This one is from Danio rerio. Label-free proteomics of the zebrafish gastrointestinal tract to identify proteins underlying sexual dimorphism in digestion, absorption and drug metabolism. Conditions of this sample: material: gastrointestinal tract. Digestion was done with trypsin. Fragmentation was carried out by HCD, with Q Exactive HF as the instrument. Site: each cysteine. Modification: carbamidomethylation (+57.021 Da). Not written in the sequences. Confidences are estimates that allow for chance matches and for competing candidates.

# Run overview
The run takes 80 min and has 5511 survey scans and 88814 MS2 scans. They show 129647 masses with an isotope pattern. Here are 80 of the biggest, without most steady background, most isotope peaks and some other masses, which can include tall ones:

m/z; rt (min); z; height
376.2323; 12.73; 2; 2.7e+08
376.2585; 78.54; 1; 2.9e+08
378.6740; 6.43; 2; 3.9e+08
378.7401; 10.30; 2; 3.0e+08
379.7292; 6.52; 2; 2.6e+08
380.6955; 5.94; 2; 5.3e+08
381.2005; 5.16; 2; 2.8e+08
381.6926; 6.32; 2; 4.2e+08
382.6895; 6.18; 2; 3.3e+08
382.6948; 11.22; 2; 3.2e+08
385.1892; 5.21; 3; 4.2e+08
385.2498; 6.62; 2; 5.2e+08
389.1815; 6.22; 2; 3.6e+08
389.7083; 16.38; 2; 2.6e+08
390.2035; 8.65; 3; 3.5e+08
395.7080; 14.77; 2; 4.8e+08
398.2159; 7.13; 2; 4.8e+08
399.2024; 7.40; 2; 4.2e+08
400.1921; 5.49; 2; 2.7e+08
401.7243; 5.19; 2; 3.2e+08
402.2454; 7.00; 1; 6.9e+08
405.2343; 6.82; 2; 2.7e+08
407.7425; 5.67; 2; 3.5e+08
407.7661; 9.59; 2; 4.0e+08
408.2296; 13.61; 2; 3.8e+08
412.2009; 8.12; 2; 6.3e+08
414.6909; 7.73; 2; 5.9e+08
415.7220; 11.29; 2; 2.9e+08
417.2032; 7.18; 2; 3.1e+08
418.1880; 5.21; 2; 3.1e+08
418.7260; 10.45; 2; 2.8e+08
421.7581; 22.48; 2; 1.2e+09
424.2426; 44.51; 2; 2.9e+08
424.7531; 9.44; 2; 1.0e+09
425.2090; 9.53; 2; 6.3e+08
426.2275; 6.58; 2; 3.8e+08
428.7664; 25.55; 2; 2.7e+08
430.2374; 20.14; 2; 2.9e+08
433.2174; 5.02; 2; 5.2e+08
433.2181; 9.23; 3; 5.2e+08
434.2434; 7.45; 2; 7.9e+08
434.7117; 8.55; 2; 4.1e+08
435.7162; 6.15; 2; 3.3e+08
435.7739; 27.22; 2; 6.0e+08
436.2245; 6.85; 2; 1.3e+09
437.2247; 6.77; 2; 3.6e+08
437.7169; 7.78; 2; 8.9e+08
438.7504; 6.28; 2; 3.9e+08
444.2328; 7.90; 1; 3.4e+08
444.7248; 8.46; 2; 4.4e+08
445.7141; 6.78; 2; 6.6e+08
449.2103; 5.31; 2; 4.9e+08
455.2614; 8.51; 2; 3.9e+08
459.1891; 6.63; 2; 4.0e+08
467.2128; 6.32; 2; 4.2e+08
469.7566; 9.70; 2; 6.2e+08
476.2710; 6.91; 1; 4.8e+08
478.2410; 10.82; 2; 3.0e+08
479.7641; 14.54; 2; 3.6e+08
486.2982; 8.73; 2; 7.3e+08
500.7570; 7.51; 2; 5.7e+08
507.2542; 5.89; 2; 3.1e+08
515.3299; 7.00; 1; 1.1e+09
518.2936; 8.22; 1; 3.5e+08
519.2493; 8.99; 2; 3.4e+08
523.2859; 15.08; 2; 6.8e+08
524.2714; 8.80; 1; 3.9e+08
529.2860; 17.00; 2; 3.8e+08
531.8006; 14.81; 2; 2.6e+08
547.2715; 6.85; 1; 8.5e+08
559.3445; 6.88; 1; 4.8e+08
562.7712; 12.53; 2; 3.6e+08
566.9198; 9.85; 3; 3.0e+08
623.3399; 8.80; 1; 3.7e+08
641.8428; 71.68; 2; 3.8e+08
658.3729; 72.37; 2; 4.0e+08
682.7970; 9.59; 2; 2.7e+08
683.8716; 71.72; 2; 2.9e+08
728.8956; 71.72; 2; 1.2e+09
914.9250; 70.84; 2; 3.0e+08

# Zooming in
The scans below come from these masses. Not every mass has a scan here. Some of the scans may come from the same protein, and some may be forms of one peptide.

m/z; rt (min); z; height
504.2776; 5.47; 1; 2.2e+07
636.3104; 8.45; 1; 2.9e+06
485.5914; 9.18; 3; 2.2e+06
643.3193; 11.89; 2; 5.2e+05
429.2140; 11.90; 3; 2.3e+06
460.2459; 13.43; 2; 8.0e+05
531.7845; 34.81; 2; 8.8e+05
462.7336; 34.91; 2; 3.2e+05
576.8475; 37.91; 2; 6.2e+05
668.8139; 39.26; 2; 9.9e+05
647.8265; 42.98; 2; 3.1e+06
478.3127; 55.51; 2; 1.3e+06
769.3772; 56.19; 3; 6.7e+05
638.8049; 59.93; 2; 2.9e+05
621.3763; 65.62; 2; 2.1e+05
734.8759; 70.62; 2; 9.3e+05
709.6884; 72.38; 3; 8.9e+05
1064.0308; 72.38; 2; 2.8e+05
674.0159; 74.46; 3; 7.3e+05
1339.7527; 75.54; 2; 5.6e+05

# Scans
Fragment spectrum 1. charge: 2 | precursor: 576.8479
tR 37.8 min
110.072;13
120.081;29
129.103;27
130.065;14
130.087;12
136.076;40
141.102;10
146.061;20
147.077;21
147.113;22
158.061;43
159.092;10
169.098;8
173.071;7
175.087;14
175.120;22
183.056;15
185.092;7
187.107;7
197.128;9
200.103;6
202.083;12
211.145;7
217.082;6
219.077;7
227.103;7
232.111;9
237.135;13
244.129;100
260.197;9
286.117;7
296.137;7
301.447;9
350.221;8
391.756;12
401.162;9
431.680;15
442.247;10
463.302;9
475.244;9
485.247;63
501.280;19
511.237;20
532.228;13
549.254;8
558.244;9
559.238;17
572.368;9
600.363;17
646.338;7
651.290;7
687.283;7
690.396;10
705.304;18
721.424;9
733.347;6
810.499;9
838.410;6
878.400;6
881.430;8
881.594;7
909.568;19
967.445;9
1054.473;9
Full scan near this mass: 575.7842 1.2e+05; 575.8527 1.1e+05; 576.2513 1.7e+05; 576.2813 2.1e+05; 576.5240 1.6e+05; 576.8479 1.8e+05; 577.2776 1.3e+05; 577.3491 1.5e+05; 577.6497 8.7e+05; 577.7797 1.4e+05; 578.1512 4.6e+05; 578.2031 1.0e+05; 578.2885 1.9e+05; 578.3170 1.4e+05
Proposed sequence: VHLLHPIVPQ (99%)
From: Protein SGT1 homolog (sugt1, Q5U3E4)
Labelled peaks: 147.077 = y1, 244.129 = y2, 690.396 = y6, 237.135 = b2, 350.221 = b3, 463.302 = b4, 600.363 = b5, 810.499 = b7, 909.568 = b8, 227.103 = y2-NH3, 572.368 = a5, 110.072 = H immonium

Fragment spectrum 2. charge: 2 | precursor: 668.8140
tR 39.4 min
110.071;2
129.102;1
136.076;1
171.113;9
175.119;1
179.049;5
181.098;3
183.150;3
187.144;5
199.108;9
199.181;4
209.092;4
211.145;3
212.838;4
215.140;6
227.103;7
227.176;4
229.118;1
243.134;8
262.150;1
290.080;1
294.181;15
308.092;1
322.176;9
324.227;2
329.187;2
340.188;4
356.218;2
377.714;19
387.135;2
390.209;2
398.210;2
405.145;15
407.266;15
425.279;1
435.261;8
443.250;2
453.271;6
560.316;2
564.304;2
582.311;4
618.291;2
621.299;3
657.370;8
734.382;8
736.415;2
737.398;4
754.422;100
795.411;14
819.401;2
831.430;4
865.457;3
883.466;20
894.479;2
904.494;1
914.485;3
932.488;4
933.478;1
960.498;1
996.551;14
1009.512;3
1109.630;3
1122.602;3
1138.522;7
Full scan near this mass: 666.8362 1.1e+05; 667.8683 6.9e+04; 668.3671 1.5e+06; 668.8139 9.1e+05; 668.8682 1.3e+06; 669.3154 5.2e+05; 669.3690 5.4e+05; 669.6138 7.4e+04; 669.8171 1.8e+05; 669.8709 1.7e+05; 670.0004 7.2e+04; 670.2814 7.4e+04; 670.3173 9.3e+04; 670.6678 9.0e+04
Proposed sequence: TPPSLDHALPEC (99%)
From: Zinc transporter 7 (slc30a7, A5PMX1)
Labelled peaks: 179.049 = y1, 308.092 = y2, 405.145 = y3, 1138.522 = y10, 618.291 = y11++, 199.108 = b2, 819.401 = b8, 932.488 = b9, 290.080 = y2-H2O, 387.135 = y3-H2O, 181.098 = b2-H2O, 171.113 = a2, 904.494 = a9, 110.071 = H immonium

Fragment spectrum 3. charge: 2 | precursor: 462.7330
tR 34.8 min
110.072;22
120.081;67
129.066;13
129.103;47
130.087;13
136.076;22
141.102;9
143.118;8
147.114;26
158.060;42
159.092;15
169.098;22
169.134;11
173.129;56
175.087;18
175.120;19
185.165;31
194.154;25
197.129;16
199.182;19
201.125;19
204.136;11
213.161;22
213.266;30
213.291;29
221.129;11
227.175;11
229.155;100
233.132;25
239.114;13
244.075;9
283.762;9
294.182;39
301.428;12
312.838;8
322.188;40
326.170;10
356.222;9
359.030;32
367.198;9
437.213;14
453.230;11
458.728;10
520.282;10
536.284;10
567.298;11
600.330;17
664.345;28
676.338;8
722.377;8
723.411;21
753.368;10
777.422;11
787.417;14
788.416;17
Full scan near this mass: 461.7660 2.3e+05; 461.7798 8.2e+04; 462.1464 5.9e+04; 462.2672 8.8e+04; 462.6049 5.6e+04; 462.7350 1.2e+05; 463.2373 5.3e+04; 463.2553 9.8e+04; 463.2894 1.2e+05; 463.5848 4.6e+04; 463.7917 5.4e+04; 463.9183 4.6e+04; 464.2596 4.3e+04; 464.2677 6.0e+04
Proposed sequence: M[Oxidation]LQVDFR (95%)
From: Myeloid-associated differentiation marker (LOC100536607, A0AC58J1E3)
Labelled peaks: 175.120 = y1, 322.188 = y2, 437.213 = y3, 536.284 = y4, 664.345 = y5, 777.422 = y6, 197.129 = b2-CH4SO, 233.132 = a2, 120.081 = F immonium

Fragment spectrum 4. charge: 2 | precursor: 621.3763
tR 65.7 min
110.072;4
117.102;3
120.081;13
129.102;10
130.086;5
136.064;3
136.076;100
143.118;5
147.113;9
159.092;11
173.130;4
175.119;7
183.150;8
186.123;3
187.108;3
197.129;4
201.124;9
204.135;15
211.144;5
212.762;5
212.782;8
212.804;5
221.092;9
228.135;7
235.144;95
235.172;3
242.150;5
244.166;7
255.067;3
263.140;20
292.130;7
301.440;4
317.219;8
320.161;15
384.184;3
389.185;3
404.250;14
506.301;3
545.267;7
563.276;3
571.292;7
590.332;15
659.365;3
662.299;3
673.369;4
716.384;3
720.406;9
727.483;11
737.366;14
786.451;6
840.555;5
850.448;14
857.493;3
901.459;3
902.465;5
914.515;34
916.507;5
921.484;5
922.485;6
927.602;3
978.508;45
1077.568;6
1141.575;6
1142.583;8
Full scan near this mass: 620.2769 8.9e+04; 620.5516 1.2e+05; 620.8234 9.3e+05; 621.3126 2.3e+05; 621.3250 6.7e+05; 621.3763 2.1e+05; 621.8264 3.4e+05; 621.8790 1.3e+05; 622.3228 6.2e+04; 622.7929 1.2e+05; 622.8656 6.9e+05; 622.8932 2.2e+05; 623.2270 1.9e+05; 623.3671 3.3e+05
Proposed sequence: LSNSIGLISLPK (90%)
From: Granzyme-like protein 1 (si:dkey-21e2.4, A0A8M9PSZ8)
Labelled peaks: 147.113 = y1, 244.166 = y2, 727.483 = y7, 840.555 = y8, 927.602 = y9, 201.124 = b2, 129.102 = y1-H2O, 130.086 = y1-NH3, 384.184 = b4-H2O, 173.130 = a2
Apparently also in the isolation window: VYGALM[Oxidation]WSLGK/2 at m/z 620.82, with 204.135 = y2, 263.140 = b2, 317.219 = y3, 320.161 = b3, 404.250 = y4, 590.332 = y5, 737.366 = y6, 850.448 = y7, 921.484 = y8, 978.508 = y9, 1141.575 = y10

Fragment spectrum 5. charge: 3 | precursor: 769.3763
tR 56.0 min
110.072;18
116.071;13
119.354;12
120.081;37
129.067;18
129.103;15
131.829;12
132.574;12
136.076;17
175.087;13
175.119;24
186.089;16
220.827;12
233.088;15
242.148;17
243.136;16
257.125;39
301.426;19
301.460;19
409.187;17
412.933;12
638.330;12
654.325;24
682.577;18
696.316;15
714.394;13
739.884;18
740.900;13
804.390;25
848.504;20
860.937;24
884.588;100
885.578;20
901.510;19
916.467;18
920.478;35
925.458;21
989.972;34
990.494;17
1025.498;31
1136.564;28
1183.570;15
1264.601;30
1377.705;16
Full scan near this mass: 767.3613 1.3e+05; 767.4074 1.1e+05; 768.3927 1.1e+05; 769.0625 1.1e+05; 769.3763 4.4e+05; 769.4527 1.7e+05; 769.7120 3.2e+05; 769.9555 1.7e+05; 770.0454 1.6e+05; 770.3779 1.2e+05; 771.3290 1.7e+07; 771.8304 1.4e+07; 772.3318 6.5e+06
Proposed sequence: AGQAEELETLQESPIYKEDR (99%)
From: Palmitoyl-protein thioesterase 1 (ppt1, F1R8J6)
Labelled peaks: 175.119 = y1, 920.478 = y7, 1136.564 = y9, 1264.601 = y10, 1377.705 = y11, 739.884 = y12++, 804.390 = y13++, 860.937 = y14++, 925.458 = y15++, 989.972 = y16++, 1025.498 = y17++, 129.067 = b2, 257.125 = b3, 990.494 = y8-NH3, 916.467 = y15-H2O++, 186.089 = int(GQ), 242.148 = int(LQ), 136.076 = Y immonium

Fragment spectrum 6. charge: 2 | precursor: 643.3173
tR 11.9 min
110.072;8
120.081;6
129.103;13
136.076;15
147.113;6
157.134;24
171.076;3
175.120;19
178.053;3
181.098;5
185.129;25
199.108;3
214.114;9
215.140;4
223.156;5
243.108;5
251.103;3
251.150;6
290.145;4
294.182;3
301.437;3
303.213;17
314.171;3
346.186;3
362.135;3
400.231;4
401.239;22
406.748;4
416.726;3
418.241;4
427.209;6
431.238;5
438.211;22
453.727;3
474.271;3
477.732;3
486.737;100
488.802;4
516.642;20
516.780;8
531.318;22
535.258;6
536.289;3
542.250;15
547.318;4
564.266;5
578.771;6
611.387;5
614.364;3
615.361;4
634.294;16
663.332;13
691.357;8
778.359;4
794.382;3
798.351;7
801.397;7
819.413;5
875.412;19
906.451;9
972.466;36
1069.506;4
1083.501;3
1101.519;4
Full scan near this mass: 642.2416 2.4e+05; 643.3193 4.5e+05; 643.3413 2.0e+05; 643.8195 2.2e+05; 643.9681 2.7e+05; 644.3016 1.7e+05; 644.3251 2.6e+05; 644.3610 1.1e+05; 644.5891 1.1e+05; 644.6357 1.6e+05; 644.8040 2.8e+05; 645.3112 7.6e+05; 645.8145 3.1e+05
Proposed sequence: ALEPPDVHHDR (99%)
From: Zinc transporter 7 (slc30a7, A5PMX1)
Labelled peaks: 175.120 = y1, 290.145 = y2, 427.209 = y3, 564.266 = y4, 663.332 = y5, 778.359 = y6, 875.412 = y7, 438.211 = y7++, 972.466 = y8, 486.737 = y8++, 1101.519 = y9, 185.129 = b2, 314.171 = b3, 477.732 = y8-H2O++, 1083.501 = y9-H2O, 542.250 = y9-H2O++, 157.134 = a2, 110.072 = H immonium
Apparently also in the isolation window: ESYSQCIDKR/2 at m/z 643.30, with 303.213 = y2, 418.241 = y3, 691.357 = y5, 819.413 = y6, 906.451 = y7, 1069.506 = y8

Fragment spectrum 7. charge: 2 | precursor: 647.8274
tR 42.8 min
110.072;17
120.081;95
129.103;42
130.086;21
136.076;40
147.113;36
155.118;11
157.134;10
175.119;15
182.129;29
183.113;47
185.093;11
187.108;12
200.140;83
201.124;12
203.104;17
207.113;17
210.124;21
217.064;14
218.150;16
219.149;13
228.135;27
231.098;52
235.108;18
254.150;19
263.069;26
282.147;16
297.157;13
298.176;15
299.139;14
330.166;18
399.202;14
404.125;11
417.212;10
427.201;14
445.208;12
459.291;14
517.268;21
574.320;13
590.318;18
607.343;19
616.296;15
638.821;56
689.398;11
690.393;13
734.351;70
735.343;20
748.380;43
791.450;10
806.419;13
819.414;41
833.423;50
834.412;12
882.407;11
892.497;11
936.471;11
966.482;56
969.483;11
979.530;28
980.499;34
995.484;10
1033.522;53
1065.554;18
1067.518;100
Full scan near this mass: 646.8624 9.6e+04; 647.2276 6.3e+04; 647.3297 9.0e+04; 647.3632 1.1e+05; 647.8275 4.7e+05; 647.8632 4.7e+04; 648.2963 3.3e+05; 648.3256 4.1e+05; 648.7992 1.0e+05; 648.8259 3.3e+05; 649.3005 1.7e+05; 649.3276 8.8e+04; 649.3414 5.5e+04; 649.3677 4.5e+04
Proposed sequence: QVSFVCDQLAK (99%)
From: Palmitoyl-protein thioesterase 1 (ppt1, F1R8J6)
Labelled peaks: 147.113 = y1, 218.150 = y2, 459.291 = y4, 574.320 = y5, 734.351 = y6, 833.423 = y7, 417.212 = y7++, 980.499 = y8, 1067.518 = y9, 228.135 = b2, 129.103 = y1-H2O, 130.086 = y1-NH3, 201.124 = y2-NH3, 210.124 = b2-H2O, 297.157 = b3-H2O, 445.208 = b4-NH3, 200.140 = a2, 638.821 = precursor-H2O++, 187.108 = int(VS), 207.113 = int(SF-CO), 235.108 = int(SF), 404.125 = int(CDQ), 120.081 = F immonium

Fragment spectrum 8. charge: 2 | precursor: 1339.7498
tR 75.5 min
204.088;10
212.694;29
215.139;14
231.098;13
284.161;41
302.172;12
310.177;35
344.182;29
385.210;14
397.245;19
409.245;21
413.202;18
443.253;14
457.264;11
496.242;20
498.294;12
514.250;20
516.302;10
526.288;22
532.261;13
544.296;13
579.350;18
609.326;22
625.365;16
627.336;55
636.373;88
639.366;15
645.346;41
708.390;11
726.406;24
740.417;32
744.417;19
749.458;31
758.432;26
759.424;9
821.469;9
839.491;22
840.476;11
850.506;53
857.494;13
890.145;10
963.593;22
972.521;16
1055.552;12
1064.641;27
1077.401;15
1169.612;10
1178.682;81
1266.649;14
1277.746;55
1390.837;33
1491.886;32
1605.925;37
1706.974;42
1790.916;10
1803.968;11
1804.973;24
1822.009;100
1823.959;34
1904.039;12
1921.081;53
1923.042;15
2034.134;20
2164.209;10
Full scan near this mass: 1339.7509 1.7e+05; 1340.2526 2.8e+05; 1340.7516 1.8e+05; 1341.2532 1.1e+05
Proposed sequence: ITSITELVDTNTLVNTLTLGGLVYK (75%); alternatively other (25%)
Labelled peaks: 310.177 = y2, 409.245 = y3, 579.350 = y5, 636.373 = y6, 749.458 = y7, 850.506 = y8, 963.593 = y9, 1064.641 = y10, 1178.682 = y11, 1277.746 = y12, 1390.837 = y13, 1491.886 = y14, 1605.925 = y15, 1706.974 = y16, 1822.009 = y17, 1921.081 = y18, 2034.134 = y19, 215.139 = b2, 302.172 = b3, 516.302 = b5, 645.346 = b6, 758.432 = b7, 857.494 = b8, 972.521 = b9, 1803.968 = y17-H2O, 1804.973 = y17-NH3, 1904.039 = y18-NH3, 284.161 = b3-H2O, 397.245 = b4-H2O, 498.294 = b5-H2O, 627.336 = b6-H2O, 740.417 = b7-H2O, 839.491 = b8-H2O, 1055.552 = b10-H2O, 1169.612 = b11-H2O, 231.098 = int(TE), 344.182 = int(ITE), 443.253 = int(TELV), 457.264 = int(ITEL)

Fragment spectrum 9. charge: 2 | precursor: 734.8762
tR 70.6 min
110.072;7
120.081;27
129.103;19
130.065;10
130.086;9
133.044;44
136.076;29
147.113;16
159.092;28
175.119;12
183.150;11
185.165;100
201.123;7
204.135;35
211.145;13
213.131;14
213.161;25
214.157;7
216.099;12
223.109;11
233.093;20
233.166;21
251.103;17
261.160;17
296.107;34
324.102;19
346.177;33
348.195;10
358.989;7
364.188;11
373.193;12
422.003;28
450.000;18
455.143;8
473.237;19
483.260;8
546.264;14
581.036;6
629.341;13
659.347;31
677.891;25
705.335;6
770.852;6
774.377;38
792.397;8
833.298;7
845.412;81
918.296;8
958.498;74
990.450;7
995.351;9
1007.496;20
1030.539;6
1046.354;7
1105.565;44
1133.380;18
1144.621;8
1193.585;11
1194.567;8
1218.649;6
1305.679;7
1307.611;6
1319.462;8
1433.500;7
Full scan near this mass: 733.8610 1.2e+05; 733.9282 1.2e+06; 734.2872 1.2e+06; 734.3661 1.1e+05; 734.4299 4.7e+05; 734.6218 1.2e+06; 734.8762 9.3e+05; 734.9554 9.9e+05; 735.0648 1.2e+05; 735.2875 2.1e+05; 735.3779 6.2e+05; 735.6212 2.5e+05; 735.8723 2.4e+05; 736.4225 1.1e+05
Proposed sequence: YSLFLADINQER (99%)
From: Palmitoyl-protein thioesterase 1 (ppt1, F1R8J6)
Labelled peaks: 175.119 = y1, 546.264 = y4, 659.347 = y5, 774.377 = y6, 845.412 = y7, 958.498 = y8, 1105.565 = y9, 1218.649 = y10, 1305.679 = y11, 251.103 = b2, 364.188 = b3, 233.093 = b2-H2O, 346.177 = b3-H2O, 792.397 = b7-H2O, 223.109 = a2, 348.195 = int(SLF), 120.081 = F immonium, 136.076 = Y immonium

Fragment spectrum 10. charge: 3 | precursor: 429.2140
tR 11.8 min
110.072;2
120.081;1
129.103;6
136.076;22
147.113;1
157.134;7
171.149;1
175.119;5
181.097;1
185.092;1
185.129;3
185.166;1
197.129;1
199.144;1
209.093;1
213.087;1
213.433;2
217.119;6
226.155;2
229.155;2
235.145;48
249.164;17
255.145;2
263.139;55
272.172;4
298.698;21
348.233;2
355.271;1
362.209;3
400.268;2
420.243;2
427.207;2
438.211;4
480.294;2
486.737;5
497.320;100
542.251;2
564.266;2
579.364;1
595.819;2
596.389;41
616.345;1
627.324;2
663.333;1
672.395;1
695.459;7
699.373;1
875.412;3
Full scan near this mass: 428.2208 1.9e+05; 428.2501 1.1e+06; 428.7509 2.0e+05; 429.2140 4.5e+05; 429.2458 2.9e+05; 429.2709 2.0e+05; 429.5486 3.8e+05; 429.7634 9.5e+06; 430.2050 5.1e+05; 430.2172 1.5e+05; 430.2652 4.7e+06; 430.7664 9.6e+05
Same neutral mass as scan 6, at another charge and at about the same time. Recurring here: that scan's b2, y1, y3, y4, y5, y7, y7++ and y8++.
Proposed sequence: ALEPPDVHHDR (90%)
From: Zinc transporter 7 (slc30a7, A5PMX1)
Labelled peaks: 175.119 = y1, 427.207 = y3, 564.266 = y4, 663.333 = y5, 875.412 = y7, 438.211 = y7++, 486.737 = y8++, 185.129 = b2, 542.251 = y9-H2O++, 157.134 = a2, 110.072 = H immonium

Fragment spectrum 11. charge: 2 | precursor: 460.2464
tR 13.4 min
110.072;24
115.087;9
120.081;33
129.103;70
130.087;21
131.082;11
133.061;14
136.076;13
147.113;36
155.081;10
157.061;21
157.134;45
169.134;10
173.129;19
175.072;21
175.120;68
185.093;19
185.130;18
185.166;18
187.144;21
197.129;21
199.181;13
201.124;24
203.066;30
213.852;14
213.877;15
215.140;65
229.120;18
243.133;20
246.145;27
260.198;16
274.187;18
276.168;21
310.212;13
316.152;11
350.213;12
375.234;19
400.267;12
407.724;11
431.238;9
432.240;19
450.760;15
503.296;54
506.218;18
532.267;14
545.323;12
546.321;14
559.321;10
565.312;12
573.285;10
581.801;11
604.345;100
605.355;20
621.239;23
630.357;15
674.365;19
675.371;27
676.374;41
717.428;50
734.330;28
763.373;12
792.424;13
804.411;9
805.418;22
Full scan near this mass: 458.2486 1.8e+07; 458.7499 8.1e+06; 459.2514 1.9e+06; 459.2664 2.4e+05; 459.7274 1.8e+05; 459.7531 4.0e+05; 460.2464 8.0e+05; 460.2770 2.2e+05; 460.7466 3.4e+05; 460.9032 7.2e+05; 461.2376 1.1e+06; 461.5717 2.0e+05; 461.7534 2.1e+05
Proposed sequence: SDLTQVTR (99%)
From: Tetraspanin-14 isoform X1 (tspan14, A0AC58H262)
Labelled peaks: 175.120 = y1, 276.168 = y2, 375.234 = y3, 503.296 = y4, 604.345 = y5, 717.428 = y6, 203.066 = b2, 316.152 = b3, 350.213 = y6-H2O++, 407.724 = y7-H2O++, 175.072 = a2

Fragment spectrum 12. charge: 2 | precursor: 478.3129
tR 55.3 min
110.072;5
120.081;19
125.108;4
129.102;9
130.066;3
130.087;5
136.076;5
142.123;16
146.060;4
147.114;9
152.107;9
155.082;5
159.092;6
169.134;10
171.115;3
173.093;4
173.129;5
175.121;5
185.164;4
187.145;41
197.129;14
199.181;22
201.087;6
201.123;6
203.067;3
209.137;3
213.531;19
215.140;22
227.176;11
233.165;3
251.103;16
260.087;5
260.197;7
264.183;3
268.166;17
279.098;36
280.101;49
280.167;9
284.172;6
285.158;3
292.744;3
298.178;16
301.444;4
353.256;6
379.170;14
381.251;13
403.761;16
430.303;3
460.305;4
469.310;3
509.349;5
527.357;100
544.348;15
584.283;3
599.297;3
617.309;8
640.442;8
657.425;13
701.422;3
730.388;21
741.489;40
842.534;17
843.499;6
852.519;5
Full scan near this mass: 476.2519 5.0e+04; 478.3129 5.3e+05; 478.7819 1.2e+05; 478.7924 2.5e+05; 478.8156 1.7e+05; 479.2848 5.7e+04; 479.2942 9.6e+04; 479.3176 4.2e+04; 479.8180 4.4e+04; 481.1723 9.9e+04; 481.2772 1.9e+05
Proposed sequence: LTTIPGLLK (99%)
From: Myeloid-associated differentiation marker (LOC100536607, A0AC58J1E3)
Labelled peaks: 147.114 = y1, 260.197 = y2, 430.303 = y4, 527.357 = y5, 264.183 = y5++, 640.442 = y6, 741.489 = y7, 842.534 = y8, 215.140 = b2, 129.102 = y1-H2O, 130.087 = y1-NH3, 197.129 = b2-H2O, 298.178 = b3-H2O, 187.145 = a2, 469.310 = precursor-H2O++, 268.166 = int(IPG), 381.251 = int(IPGL)

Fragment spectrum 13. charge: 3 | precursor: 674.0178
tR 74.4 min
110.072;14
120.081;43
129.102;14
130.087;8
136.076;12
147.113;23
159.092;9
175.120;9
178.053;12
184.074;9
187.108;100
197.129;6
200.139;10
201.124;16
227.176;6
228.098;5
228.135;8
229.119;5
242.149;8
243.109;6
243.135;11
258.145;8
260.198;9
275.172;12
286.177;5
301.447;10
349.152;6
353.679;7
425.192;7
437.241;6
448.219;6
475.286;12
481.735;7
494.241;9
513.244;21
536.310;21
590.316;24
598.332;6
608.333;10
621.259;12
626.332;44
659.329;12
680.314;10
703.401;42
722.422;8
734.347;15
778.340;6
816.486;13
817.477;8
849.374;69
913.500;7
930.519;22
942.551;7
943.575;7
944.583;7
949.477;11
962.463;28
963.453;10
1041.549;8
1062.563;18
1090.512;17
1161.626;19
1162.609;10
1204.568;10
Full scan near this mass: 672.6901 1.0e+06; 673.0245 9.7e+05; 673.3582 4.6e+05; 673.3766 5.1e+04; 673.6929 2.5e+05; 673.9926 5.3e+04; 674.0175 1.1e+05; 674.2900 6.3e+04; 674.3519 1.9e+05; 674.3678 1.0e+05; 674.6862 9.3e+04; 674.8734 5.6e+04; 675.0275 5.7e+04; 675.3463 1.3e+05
Proposed sequence: AYRDDIDLQNLIDSLQK (99%)
From: Tetraspanin-14 isoform X1 (tspan14, A0AC58H262)
Labelled peaks: 147.113 = y1, 275.172 = y2, 475.286 = y4, 590.316 = y5, 703.401 = y6, 816.486 = y7, 930.519 = y8, 621.259 = b5, 734.347 = b6, 849.374 = b7, 425.192 = b7++, 962.463 = b8, 481.735 = b8++, 1090.512 = b9, 1204.568 = b10, 659.329 = b11++, 129.102 = y1-H2O, 130.087 = y1-NH3, 258.145 = y2-NH3, 913.500 = y8-NH3, 1041.549 = y9-NH3, 136.076 = Y immonium

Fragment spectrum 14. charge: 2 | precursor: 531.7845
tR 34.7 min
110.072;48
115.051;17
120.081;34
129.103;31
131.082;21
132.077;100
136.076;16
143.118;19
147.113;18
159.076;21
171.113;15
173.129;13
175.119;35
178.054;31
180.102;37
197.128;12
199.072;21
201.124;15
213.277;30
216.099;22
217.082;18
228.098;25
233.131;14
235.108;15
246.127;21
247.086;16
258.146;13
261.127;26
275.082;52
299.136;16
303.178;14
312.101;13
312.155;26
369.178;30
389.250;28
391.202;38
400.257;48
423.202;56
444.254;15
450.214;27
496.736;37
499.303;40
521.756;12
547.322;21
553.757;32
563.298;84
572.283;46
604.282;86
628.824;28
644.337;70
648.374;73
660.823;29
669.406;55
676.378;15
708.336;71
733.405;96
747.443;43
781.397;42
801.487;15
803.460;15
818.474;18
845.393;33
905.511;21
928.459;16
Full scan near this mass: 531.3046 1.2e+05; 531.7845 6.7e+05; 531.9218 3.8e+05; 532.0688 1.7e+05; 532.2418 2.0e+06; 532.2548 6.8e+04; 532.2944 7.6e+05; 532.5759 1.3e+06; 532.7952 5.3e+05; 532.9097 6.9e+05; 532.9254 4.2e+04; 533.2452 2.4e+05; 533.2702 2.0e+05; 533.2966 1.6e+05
Proposed sequence: ESIGILM[Oxidation]QR (99%)
From: Zinc transporter 7 (slc30a7, A5PMX1)
Labelled peaks: 175.119 = y1, 303.178 = y2, 450.214 = y3, 563.298 = y4, 676.378 = y5, 733.405 = y6, 217.082 = b2, 499.303 = y4-CH4SO, 669.406 = y6-CH4SO, 199.072 = b2-H2O, 312.155 = b3-H2O, 369.178 = b4-H2O

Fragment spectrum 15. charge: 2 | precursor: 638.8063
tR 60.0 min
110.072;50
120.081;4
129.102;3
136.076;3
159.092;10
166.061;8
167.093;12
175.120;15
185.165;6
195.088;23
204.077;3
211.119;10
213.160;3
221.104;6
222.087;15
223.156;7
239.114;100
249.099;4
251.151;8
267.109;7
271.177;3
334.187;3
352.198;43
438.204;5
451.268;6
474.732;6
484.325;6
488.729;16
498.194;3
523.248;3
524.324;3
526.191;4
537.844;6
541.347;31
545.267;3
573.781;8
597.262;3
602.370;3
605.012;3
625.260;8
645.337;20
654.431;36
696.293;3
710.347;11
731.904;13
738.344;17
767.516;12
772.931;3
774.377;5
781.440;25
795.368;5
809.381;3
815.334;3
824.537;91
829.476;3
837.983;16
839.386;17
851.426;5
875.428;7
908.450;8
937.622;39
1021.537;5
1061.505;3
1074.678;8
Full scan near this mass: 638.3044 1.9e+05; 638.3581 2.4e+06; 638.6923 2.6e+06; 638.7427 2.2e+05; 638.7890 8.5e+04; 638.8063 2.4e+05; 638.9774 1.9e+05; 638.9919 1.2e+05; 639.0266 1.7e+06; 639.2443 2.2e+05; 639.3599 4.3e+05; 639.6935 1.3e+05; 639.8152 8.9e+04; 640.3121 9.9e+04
Proposed sequence: VDWTEPFPER selected as M+1 (80%); alternatively other (20%)
From: Uncharacterized protein dtx3lb.2 isoform X1 (dtx3lb.2, A0AC58GR98), if the peptide is right
Labelled peaks: 175.120 = y1, 645.337 = y5, 774.377 = y6, 875.428 = y7, 1061.505 = y8, 120.081 = F immonium, 159.092 = W immonium

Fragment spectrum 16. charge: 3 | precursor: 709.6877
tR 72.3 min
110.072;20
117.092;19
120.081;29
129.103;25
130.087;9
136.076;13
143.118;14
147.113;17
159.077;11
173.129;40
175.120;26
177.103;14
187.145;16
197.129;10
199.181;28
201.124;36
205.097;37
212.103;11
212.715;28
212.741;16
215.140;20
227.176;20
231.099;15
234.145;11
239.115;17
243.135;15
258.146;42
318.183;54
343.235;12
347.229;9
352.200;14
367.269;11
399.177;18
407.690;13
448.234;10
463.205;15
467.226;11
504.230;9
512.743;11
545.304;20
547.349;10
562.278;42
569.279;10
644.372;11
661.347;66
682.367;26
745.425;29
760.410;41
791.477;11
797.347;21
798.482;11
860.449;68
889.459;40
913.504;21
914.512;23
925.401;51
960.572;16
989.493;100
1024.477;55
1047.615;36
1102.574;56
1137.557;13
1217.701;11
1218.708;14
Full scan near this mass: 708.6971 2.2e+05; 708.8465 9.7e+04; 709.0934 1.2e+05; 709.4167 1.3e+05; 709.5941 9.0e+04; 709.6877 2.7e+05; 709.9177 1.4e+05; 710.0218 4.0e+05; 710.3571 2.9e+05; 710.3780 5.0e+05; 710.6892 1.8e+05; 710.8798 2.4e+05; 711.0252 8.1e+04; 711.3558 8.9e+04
Proposed sequence: DTHLSNEQVITEVVNCIR (99%)
From: Uncharacterized protein LOC768150 (zgc:153642, Q08BI4)
Labelled peaks: 175.120 = y1, 448.234 = y3, 562.278 = y4, 661.347 = y5, 760.410 = y6, 889.459 = y7, 467.226 = b4, 797.347 = b7, 399.177 = b7++, 925.401 = b8, 463.205 = b8++, 1024.477 = b9, 512.743 = b9++, 1137.557 = b10, 569.279 = b10++, 504.230 = b9-NH3++, 352.200 = int(THL), 110.072 = H immonium

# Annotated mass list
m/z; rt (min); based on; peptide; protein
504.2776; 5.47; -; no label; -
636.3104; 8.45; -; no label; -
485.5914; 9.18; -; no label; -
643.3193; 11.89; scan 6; ALEPPDVHHDR; slc30a7
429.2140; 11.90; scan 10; ALEPPDVHHDR; slc30a7
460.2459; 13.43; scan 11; SDLTQVTR; tspan14
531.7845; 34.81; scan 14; ESIGILM[Oxidation]QR; slc30a7
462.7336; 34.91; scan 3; M[Oxidation]LQVDFR; Myeloid-associated differentiation marker (A0AC58J1E3)
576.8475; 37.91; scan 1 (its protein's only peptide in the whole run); VHLLHPIVPQ; sugt1 (rests on one peptide)
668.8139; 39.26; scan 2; TPPSLDHALPEC; slc30a7
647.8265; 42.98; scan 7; QVSFVCDQLAK; ppt1
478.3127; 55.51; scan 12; LTTIPGLLK; Myeloid-associated differentiation marker (A0AC58J1E3)
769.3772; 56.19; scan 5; AGQAEELETLQESPIYKEDR; ppt1
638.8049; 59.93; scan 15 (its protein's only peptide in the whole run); VDWTEPFPER selected as M+1 (uncertain); dtx3lb.2, if the peptide is right (rests on one peptide)
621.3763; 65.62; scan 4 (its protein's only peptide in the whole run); LSNSIGLISLPK; si:dkey-21e2.4 (rests on one peptide)
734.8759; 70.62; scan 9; YSLFLADINQER; ppt1
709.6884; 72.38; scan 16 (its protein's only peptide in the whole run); DTHLSNEQVITEVVNCIR; Uncharacterized protein LOC768150 (Q08BI4) (rests on one peptide)
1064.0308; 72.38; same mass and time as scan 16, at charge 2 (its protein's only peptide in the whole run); DTHLSNEQVITEVVNCIR; Uncharacterized protein LOC768150 (Q08BI4) (rests on one peptide)
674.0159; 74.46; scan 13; AYRDDIDLQNLIDSLQK; tspan14
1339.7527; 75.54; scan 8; ITSITELVDTNTLVNTLTLGGLVYK (uncertain); -

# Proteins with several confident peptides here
- Scans 2, 6, 10 and 14: 3 peptides of Zinc transporter 7 (slc30a7, A5PMX1). These scans cover residues 130-140 and 299-319 of its 387 residues.
- Scans 3 and 12: 2 peptides of Myeloid-associated differentiation marker (LOC100536607, A0AC58J1E3). These scans cover residues 1-7 and 143-151 of its 287 residues.
- Scans 5, 7 and 9: 3 peptides of Palmitoyl-protein thioesterase 1 (ppt1, F1R8J6). These scans cover residues 88-98, 195-206 and 246-265 of its 303 residues.
- Scans 11 and 13: 2 peptides of Tetraspanin-14 isoform X1 (tspan14, A0AC58H262). These scans cover residues 52-59 and 137-153 of its 275 residues.